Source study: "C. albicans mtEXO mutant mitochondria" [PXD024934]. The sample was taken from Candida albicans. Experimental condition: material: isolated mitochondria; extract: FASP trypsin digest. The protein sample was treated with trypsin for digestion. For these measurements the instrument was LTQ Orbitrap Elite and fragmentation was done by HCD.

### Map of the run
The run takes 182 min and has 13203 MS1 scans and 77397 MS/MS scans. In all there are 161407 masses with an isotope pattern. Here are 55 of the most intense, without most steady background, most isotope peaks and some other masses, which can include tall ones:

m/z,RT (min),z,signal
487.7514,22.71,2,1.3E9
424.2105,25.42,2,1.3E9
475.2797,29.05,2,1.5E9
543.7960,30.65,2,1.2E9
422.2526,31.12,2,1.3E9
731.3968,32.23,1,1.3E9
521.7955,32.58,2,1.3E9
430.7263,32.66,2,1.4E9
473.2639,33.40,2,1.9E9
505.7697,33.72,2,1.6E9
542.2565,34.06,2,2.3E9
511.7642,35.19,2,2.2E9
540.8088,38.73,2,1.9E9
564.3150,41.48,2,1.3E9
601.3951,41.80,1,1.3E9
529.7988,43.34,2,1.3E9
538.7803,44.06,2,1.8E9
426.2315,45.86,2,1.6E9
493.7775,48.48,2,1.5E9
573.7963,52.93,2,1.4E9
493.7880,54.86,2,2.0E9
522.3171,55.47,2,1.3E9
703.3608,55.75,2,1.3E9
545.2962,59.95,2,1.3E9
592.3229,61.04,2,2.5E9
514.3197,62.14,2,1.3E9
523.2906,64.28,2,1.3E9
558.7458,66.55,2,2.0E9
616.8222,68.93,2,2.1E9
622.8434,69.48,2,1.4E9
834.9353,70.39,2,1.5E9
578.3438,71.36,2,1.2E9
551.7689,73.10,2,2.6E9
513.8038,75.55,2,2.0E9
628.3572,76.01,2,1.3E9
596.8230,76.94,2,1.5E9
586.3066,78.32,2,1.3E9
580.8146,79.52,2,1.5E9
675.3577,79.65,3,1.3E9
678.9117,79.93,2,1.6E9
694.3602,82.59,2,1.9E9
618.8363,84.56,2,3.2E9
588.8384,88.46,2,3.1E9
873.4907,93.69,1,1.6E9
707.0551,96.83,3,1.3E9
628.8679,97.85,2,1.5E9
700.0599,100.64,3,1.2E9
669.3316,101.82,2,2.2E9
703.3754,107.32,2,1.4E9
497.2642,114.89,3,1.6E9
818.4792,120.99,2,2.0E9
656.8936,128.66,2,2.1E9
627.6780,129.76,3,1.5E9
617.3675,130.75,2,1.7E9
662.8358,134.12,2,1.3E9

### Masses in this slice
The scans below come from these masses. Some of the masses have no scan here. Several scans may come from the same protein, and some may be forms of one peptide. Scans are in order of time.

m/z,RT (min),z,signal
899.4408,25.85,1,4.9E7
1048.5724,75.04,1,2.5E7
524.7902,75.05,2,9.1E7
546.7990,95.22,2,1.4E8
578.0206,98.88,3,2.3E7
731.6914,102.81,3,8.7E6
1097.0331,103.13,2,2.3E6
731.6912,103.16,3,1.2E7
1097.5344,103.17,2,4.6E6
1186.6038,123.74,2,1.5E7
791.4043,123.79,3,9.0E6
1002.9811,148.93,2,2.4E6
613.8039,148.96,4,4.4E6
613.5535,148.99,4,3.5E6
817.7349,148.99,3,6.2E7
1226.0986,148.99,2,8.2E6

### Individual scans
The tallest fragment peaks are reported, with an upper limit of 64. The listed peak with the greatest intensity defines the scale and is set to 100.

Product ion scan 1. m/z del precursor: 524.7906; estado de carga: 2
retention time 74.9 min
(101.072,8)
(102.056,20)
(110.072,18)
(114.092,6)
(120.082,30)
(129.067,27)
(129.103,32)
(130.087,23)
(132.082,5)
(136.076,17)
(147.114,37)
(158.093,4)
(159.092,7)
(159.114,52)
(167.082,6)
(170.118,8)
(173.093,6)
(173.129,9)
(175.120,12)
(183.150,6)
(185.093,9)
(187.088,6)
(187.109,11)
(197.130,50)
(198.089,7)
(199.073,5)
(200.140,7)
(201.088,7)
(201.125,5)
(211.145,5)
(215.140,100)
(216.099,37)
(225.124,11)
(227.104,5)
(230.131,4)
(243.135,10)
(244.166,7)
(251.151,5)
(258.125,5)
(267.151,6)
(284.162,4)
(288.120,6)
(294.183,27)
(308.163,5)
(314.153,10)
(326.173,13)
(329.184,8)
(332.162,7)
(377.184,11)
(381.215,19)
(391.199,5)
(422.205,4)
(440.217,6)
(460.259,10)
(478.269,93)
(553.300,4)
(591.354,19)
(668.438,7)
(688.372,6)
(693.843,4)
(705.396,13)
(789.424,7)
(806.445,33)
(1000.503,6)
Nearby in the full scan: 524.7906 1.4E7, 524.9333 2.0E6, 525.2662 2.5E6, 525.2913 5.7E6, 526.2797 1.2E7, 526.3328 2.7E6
Sequence: EITNLPSFK
Certainty: confident
Alternative assignments: none
Peaks accounted for: {"a2": 215.140, "y4": 478.269, "TN internal": 216.099, "y1": 147.114, "y7": 806.445, "y1-H2O": 129.103, "imm. F": 120.082, "y2": 294.183, "y1-NH3": 130.087, "a1": 102.056, "y3": 381.215, "y5": 591.354, "b3-H2O": 326.173, "y6": 705.396, "b2-H2O": 225.124, "PSF-H2O internal": 314.153, "y4-H2O": 460.259, "b2": 243.135, "PS internal": 185.093, "ITN internal": 329.184, "PSF internal": 332.162, "y7-NH3": 789.424, "TN-H2O internal": 198.089, "LP-CO internal": 183.150, "PS-H2O internal": 167.082, "y6-NH3": 688.372, "b4-H2O": 440.217, "LP internal": 211.145, "b5-H2O": 553.300}

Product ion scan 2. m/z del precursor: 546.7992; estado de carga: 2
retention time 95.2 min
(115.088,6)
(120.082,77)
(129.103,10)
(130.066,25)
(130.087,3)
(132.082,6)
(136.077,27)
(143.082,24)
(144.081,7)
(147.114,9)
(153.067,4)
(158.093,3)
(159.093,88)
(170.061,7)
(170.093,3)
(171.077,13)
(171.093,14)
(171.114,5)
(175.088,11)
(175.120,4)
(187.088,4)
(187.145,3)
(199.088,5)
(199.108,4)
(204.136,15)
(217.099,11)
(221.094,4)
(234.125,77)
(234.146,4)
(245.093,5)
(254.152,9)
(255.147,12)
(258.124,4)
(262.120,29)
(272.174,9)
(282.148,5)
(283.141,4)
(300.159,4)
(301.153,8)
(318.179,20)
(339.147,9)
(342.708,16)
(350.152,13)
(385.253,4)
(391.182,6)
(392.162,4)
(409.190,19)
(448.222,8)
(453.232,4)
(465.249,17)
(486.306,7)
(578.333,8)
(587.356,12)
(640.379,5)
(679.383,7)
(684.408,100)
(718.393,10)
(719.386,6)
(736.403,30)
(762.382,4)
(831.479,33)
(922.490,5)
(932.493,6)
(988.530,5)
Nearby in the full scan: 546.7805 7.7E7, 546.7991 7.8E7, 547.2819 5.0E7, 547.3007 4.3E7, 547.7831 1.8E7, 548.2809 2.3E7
Sequence: NFFPTTLPR
Certainty: confident
Alternative assignments: none
Peaks accounted for: {"y6": 684.408, "a2": 234.125, "imm. F": 120.082, "y7": 831.479, "b2": 262.120, "b3": 409.190, "y6^2": 342.708, "y2-NH3": 255.147, "y5": 587.356, "y2": 272.174, "y4": 486.306, "b3-H2O": 391.182, "b2-NH3": 245.093, "PTT-H2O internal": 282.148, "PT-CO internal": 171.114, "PTT internal": 300.159, "b3-NH3": 392.162, "y1": 175.120, "PT internal": 199.108, "y1-NH3": 158.093}

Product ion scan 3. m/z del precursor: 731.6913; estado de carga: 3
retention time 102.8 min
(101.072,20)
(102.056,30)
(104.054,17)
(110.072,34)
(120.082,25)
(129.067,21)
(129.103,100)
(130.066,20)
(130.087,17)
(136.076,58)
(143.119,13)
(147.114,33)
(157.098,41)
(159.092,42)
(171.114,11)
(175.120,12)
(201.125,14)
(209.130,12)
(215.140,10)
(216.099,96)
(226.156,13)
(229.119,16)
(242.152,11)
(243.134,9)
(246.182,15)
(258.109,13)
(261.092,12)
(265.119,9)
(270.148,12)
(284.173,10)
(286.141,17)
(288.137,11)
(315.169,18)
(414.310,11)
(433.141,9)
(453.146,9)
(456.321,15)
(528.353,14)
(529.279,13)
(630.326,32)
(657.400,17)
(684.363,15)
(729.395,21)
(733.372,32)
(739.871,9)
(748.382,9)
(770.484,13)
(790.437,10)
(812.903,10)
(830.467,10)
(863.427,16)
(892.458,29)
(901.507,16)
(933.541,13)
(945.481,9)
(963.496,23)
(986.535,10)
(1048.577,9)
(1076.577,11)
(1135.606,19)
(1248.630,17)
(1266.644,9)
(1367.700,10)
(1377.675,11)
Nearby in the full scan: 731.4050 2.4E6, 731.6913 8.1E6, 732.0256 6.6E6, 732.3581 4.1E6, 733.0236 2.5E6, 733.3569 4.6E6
Sequence: TNVEAGIMEGDLAYVTTGSHK
Certainty: confident
Alternative assignments: none
Peaks accounted for: {"y1-H2O": 129.103, "b2": 216.099, "imm. Y": 136.076, "imm. H": 110.072, "y1": 147.114, "y6": 630.326, "imm. E": 102.056, "y8": 892.458, "y9": 963.496, "y7": 729.395, "b3": 315.169, "GDL internal": 286.141, "imm. M": 104.054, "y1-NH3": 130.087, "y12": 1248.630, "y5": 529.279, "EAG internal": 258.109, "y10": 1076.577, "AGI internal": 242.152, "y13": 1377.675, "y2": 284.173, "y9-H2O": 945.481, "MEGD internal": 433.141}

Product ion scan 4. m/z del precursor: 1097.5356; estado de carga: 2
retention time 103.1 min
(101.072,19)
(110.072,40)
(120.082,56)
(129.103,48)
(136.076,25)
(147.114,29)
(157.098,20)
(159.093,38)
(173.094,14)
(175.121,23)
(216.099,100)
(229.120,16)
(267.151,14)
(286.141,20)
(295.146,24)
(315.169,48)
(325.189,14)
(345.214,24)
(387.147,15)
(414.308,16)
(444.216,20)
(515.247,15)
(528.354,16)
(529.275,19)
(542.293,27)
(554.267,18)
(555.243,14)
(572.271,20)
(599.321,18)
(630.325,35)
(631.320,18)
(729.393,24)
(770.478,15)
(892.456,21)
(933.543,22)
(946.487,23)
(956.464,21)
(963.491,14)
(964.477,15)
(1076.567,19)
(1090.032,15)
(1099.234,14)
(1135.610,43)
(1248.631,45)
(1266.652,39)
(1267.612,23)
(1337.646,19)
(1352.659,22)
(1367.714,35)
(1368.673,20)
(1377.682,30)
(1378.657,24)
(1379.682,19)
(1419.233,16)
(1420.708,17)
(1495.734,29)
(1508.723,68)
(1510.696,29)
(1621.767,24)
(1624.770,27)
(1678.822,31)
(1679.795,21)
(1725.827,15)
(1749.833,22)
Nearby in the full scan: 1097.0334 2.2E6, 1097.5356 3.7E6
Sequence: TNVEAGIMEGDLAYVTTGSHK picked at isotope +1
Certainty: confident
Alternative assignments: none
Peaks accounted for: {"b2": 216.099, "y14": 1508.723, "b3": 315.169, "y1-H2O": 129.103, "y12": 1248.631, "imm. H": 110.072, "y6": 630.325, "y16": 1678.822, "y13": 1377.682, "y1": 147.114, "imm. Y": 136.076, "y7": 729.393, "y17": 1749.833, "y8": 892.456, "GDL internal": 286.141, "b4": 444.216, "b6": 572.271, "y10": 1076.567, "y5": 529.275, "b6-H2O": 554.267, "VE internal": 229.120, "b5": 515.247, "y2-NH3": 267.151, "b6-NH3": 555.243, "y9": 963.491}

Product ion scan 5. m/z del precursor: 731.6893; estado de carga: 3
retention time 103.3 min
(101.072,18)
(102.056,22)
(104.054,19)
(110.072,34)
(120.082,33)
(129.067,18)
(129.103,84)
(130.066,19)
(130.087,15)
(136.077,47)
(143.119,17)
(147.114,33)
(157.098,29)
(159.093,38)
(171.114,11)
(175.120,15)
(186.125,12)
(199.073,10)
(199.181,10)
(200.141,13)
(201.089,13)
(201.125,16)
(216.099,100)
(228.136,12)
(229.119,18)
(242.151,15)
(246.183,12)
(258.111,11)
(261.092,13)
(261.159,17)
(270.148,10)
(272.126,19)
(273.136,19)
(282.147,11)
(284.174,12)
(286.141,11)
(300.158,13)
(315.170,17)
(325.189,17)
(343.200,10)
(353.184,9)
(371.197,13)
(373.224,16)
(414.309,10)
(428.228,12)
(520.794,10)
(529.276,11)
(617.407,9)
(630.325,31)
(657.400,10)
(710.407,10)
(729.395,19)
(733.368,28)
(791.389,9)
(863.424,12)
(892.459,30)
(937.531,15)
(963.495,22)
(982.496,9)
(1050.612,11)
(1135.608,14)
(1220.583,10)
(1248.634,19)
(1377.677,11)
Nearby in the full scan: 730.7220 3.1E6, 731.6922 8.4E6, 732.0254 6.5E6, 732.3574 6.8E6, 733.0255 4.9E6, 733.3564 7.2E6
Same precursor as scan 3. The peaks in common include that scan's y2, y5, y6, y7, y8, y9, y12 and y13.
Sequence: TNVEAGIMEGDLAYVTTGSHK
Certainty: confident
Alternative assignments: none
Peaks accounted for: {"b2": 216.099, "y1-H2O": 129.103, "imm. Y": 136.077, "imm. H": 110.072, "y1": 147.114, "y6": 630.325, "y8": 892.459, "imm. E": 102.056, "y9": 963.495, "y12": 1248.634, "y7": 729.395, "imm. M": 104.054, "b3": 315.170, "y1-NH3": 130.087, "AGI internal": 242.151, "VEA internal": 300.158, "EAGI internal": 371.197, "y2": 284.174, "y4": 428.228, "EAG internal": 258.111, "y5": 529.276, "GDL internal": 286.141, "VEA-H2O internal": 282.147, "y13": 1377.677, "b2-NH3": 199.073}

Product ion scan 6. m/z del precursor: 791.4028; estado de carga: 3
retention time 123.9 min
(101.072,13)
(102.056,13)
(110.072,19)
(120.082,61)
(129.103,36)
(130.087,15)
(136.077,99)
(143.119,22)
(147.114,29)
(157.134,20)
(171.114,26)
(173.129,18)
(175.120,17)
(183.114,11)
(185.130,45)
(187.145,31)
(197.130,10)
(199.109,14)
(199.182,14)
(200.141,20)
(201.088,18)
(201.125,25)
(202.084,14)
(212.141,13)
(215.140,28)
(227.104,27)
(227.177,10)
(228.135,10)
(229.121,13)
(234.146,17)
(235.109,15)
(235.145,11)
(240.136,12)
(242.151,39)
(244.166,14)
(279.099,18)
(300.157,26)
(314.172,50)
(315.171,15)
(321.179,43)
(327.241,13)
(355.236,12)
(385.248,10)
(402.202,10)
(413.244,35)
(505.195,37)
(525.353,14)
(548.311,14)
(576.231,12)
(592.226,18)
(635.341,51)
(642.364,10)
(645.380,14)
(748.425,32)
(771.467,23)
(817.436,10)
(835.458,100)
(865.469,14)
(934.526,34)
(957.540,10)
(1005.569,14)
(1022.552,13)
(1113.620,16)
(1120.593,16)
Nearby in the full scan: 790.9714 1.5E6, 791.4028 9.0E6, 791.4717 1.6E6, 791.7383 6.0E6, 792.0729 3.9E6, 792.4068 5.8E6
Sequence: IAEVLSYSPEYDAVSLSNISSK
Certainty: confident
Alternative assignments: none
Peaks accounted for: {"y8": 835.458, "imm. Y": 136.077, "y6": 635.341, "b3": 314.172, "b2": 185.130, "y3": 321.179, "PEYD internal": 505.195, "y1-H2O": 129.103, "b4": 413.244, "y9": 934.526, "y7": 748.425, "y1": 147.114, "PE internal": 227.104, "AV internal": 171.114, "AEV internal": 300.157, "LS internal": 201.125, "AV-CO internal": 143.119, "NI-CO internal": 200.141, "a2": 157.134, "AE internal": 201.088, "YD internal": 279.099, "LS-CO internal": 173.129, "y2": 234.146, "y11": 1120.593, "y1-NH3": 130.087, "LSN internal": 315.171, "PE-CO internal": 199.109, "y5": 548.311, "SN internal": 202.084, "y10": 1005.569, "imm. E": 102.056, "EV internal": 229.121, "PEYDA internal": 576.231, "LS-H2O internal": 183.114, "a4": 385.248, "NI internal": 228.135, "SLSN internal": 402.202}

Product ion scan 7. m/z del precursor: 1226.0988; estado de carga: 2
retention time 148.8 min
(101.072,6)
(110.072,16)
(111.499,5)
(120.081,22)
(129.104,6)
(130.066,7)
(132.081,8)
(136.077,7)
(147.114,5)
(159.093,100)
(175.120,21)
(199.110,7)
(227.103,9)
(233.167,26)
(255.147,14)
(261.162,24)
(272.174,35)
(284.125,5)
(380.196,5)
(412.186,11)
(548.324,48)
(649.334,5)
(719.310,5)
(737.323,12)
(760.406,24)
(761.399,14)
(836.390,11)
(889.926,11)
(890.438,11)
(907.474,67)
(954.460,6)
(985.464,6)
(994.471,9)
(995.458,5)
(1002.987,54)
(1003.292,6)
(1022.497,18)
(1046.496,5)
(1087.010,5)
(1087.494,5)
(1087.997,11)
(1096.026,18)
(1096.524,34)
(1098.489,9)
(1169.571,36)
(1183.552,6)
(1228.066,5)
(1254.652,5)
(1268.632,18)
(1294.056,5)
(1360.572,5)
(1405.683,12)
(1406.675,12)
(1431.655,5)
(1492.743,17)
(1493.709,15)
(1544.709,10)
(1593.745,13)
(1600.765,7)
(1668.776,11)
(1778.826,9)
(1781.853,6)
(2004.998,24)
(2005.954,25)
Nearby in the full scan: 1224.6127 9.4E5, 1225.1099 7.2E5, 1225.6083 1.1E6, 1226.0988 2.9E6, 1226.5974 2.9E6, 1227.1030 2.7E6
Sequence: IFWPEGQTSHVFDFPDYIPR
Certainty: confident
Alternative assignments: none
Peaks accounted for: {"imm. W": 159.093, "y7": 907.474, "y17^2": 1002.987, "y4": 548.324, "y9": 1169.571, "y2": 272.174, "y18^2 13C": 1096.524, "a2": 233.167, "b2": 261.162, "y17": 2004.998, "y6": 760.406, "imm. F": 120.081, "y1": 175.120, "y18^2": 1096.026, "y10": 1268.632, "y8": 1022.497, "y12": 1492.743, "imm. H": 110.072, "y2-NH3": 255.147, "y13": 1593.745, "y11 13C": 1406.675, "y11": 1405.683, "y18-NH3^2 13C": 1087.997, "PEGQ internal": 412.186, "y15^2": 889.926, "y7-NH3": 890.438, "b13": 1544.709, "y17-NH3^2": 994.471, "PE internal": 227.103, "y15": 1778.826, "imm. Y": 136.077, "PE-CO internal": 199.110, "b10": 1183.552, "y16^2": 954.460, "imm. Q": 101.072, "PEG internal": 284.125, "y18-H2O^2": 1087.010, "b9": 1046.496, "y18-NH3^2": 1087.494}

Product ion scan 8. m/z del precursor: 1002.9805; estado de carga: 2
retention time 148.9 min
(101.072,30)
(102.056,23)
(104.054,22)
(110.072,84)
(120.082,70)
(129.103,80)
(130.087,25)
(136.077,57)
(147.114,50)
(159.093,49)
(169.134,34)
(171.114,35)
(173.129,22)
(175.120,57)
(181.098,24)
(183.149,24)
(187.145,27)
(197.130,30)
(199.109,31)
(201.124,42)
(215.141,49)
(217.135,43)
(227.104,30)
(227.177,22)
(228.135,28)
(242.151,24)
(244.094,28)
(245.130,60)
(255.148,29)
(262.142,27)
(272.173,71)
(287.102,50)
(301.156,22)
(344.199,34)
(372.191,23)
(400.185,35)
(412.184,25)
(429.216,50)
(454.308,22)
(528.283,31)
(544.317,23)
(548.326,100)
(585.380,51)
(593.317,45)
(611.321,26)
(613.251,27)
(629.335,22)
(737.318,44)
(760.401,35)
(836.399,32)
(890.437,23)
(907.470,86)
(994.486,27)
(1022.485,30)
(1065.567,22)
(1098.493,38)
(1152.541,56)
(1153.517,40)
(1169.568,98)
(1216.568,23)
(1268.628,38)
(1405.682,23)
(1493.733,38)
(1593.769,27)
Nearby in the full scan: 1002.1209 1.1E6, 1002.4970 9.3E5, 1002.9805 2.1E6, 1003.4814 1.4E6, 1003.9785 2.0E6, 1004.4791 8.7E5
Compared with scan 7, the neutral mass is about 446.24 Da lighter. Shared peaks include that scan's y4, y6, y7, y8, y9, y10, y11 and y13. Shifted by that mass: scan 7's b10 to 737.318 (b7 here), b13 to 1098.493 (b10 here).
Sequence: PEGQTSHVFDFPDYIPR
Certainty: confident
Alternative assignments: none
Peaks accounted for: {"y4": 548.326, "y9": 1169.568, "y7": 907.470, "imm. H": 110.072, "y2": 272.173, "imm. F": 120.082, "FP internal": 245.130, "imm. Y": 136.077, "y1": 175.120, "y9-NH3": 1152.541, "b7": 737.318, "FP-CO internal": 217.135, "y10": 1268.628, "b10": 1098.493, "y6": 760.401, "b8": 836.399, "a2": 199.109, "imm. Q": 101.072, "y8": 1022.485, "b2": 227.104, "y2-NH3": 255.148, "y13": 1593.769, "b4": 412.184, "imm. E": 102.056, "y11": 1405.682, "y7-NH3": 890.437}

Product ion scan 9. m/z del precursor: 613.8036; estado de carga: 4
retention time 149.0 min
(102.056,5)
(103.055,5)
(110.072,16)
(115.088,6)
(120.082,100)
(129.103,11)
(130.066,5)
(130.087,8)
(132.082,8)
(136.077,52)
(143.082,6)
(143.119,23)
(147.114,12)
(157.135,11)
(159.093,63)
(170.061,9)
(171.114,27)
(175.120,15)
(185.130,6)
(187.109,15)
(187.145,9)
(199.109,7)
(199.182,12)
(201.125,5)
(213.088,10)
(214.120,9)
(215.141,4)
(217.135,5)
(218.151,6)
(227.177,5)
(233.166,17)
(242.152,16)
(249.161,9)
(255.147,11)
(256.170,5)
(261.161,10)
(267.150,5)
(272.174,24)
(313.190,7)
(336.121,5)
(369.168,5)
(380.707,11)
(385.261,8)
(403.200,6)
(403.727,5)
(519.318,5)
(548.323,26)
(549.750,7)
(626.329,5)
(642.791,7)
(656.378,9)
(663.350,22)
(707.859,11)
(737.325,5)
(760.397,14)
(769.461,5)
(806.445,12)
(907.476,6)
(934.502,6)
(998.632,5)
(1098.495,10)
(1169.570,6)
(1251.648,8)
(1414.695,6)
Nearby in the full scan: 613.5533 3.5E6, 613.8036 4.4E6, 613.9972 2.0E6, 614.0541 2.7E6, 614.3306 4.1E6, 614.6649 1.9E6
Sequence: IFWPEGQTSHVFDFPDYIPR picked at isotope +1
Certainty: fairly confident
Alternative assignments: none
Peaks accounted for: {"imm. F": 120.082, "imm. W": 159.093, "imm. Y": 136.077, "y4": 548.323, "y2": 272.174, "y5": 663.350, "a2": 233.166, "imm. H": 110.072, "y1": 175.120, "y6": 760.397, "y2-NH3": 255.147, "y6^2": 380.707, "b2": 261.161, "PD internal": 213.088, "y3": 385.261, "y7": 907.476, "y9": 1169.570, "imm. E": 102.056}

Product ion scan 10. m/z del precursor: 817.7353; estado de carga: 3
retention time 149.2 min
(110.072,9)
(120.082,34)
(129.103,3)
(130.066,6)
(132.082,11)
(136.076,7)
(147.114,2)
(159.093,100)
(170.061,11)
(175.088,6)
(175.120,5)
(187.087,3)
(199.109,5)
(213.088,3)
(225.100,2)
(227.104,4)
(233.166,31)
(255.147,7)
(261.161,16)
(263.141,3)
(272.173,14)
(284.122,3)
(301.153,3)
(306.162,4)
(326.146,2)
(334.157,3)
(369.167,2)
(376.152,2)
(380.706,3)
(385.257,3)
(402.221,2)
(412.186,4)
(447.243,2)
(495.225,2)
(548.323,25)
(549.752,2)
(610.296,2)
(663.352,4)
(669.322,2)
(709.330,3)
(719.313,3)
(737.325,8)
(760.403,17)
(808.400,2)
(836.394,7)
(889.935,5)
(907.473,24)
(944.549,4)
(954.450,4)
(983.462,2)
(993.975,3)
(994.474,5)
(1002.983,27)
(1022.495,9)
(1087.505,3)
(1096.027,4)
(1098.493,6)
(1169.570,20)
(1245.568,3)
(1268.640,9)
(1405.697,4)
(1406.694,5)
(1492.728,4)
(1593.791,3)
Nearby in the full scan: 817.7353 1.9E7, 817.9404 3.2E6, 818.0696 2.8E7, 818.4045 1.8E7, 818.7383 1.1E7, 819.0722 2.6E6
Same neutral mass as scan 7, at another charge and at about the same time. The peaks in common include that scan's y9, y10, y11, y12, y15^2, y16^2, y17^2 and y18^2.
Sequence: IFWPEGQTSHVFDFPDYIPR
Certainty: confident
Alternative assignments: none
Peaks accounted for: {"imm. W": 159.093, "imm. F": 120.082, "a2": 233.166, "y17^2": 1002.983, "y4": 548.323, "y7": 907.473, "y9": 1169.570, "y6": 760.403, "b2": 261.161, "y2": 272.173, "y10": 1268.640, "imm. H": 110.072, "y8": 1022.495, "y2-NH3": 255.147, "imm. Y": 136.076, "y15^2": 889.935, "y1": 175.120, "y17-NH3^2": 994.474, "y11 13C": 1406.694, "PE-CO internal": 199.109, "PEGQ internal": 412.186, "PE internal": 227.104, "y12": 1492.728, "y11": 1405.697, "y18^2": 1096.027, "y5": 663.352, "y16^2": 954.450, "FW-CO internal": 306.162, "y3": 385.257, "y6^2": 380.706, "FW internal": 334.157, "y18-NH3^2": 1087.505, "y17-H2O^2": 993.975, "y13": 1593.791, "PD internal": 213.088, "PDY internal": 376.152, "b3": 447.243, "TSH internal": 326.146, "SH internal": 225.100}

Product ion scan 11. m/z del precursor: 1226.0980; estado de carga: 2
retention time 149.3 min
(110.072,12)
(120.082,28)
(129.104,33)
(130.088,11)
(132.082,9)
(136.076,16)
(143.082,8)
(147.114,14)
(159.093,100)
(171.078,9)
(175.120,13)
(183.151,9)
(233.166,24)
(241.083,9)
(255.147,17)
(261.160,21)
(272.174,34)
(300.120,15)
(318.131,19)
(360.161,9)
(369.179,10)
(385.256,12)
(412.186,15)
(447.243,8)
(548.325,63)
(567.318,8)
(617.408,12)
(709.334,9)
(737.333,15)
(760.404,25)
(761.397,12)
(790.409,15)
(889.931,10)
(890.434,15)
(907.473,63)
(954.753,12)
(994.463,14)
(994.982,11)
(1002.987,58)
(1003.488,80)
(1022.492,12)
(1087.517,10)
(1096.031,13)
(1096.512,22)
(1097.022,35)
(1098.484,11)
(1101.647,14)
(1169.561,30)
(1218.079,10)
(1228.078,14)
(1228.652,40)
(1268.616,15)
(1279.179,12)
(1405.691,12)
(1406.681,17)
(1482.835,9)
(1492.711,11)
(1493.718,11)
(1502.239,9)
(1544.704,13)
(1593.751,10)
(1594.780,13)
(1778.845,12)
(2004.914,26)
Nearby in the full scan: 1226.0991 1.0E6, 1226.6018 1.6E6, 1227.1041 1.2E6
The same precursor as scan 7. Recurring here: that scan's y10, y11, y12, y13, y15, y15^2, y17^2 and y18^2.
Sequence: IFWPEGQTSHVFDFPDYIPR
Certainty: confident
Alternative assignments: none
Peaks accounted for: {"imm. W": 159.093, "y17^2 13C": 1003.488, "y7": 907.473, "y4": 548.325, "y17^2": 1002.987, "y2": 272.174, "y9": 1169.561, "imm. F": 120.082, "y17": 2004.914, "y6": 760.404, "a2": 233.166, "b2": 261.160, "y2-NH3": 255.147, "imm. Y": 136.076, "PEGQ internal": 412.186, "y7-NH3": 890.434, "y10": 1268.616, "y17-NH3^2": 994.463, "y18^2": 1096.031, "b13": 1544.704, "y1": 175.120, "imm. H": 110.072, "y11": 1405.691, "y15": 1778.845, "y3": 385.256, "y8": 1022.492, "y12 13C": 1493.718, "y12": 1492.711, "y13": 1593.751, "y15^2": 889.931, "y18-NH3^2": 1087.517, "b3": 447.243}

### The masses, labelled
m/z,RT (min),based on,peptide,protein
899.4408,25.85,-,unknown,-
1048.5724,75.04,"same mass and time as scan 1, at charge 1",EITNLPSFK,MRPL40
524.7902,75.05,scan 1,EITNLPSFK,MRPL40
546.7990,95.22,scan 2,NFFPTTLPR,MRPL40
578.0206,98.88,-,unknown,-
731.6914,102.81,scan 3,TNVEAGIMEGDLAYVTTGSHK,MRPL40
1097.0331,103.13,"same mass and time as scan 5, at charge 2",TNVEAGIMEGDLAYVTTGSHK,MRPL40
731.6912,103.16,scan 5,TNVEAGIMEGDLAYVTTGSHK,MRPL40
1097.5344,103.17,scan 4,TNVEAGIMEGDLAYVTTGSHK picked at isotope +1,MRPL40
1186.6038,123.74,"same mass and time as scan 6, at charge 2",IAEVLSYSPEYDAVSLSNISSK,MRPL40
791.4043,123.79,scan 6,IAEVLSYSPEYDAVSLSNISSK,MRPL40
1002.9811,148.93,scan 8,PEGQTSHVFDFPDYIPR,MRPL40
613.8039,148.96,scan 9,IFWPEGQTSHVFDFPDYIPR picked at isotope +1,MRPL40
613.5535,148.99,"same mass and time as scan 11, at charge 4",IFWPEGQTSHVFDFPDYIPR,MRPL40
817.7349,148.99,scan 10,IFWPEGQTSHVFDFPDYIPR,MRPL40
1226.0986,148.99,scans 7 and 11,IFWPEGQTSHVFDFPDYIPR,MRPL40

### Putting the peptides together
- Scans 1, 2, 3, 4, 5, 6, 7, 8, 9, 10 and 11: 6 peptides of Mitochondrial 54S ribosomal protein YmL40 (MRPL40, Q5A6S0). These scans cover residues 30-47, 52-72, 75-96 and 102-121 of its 338 residues.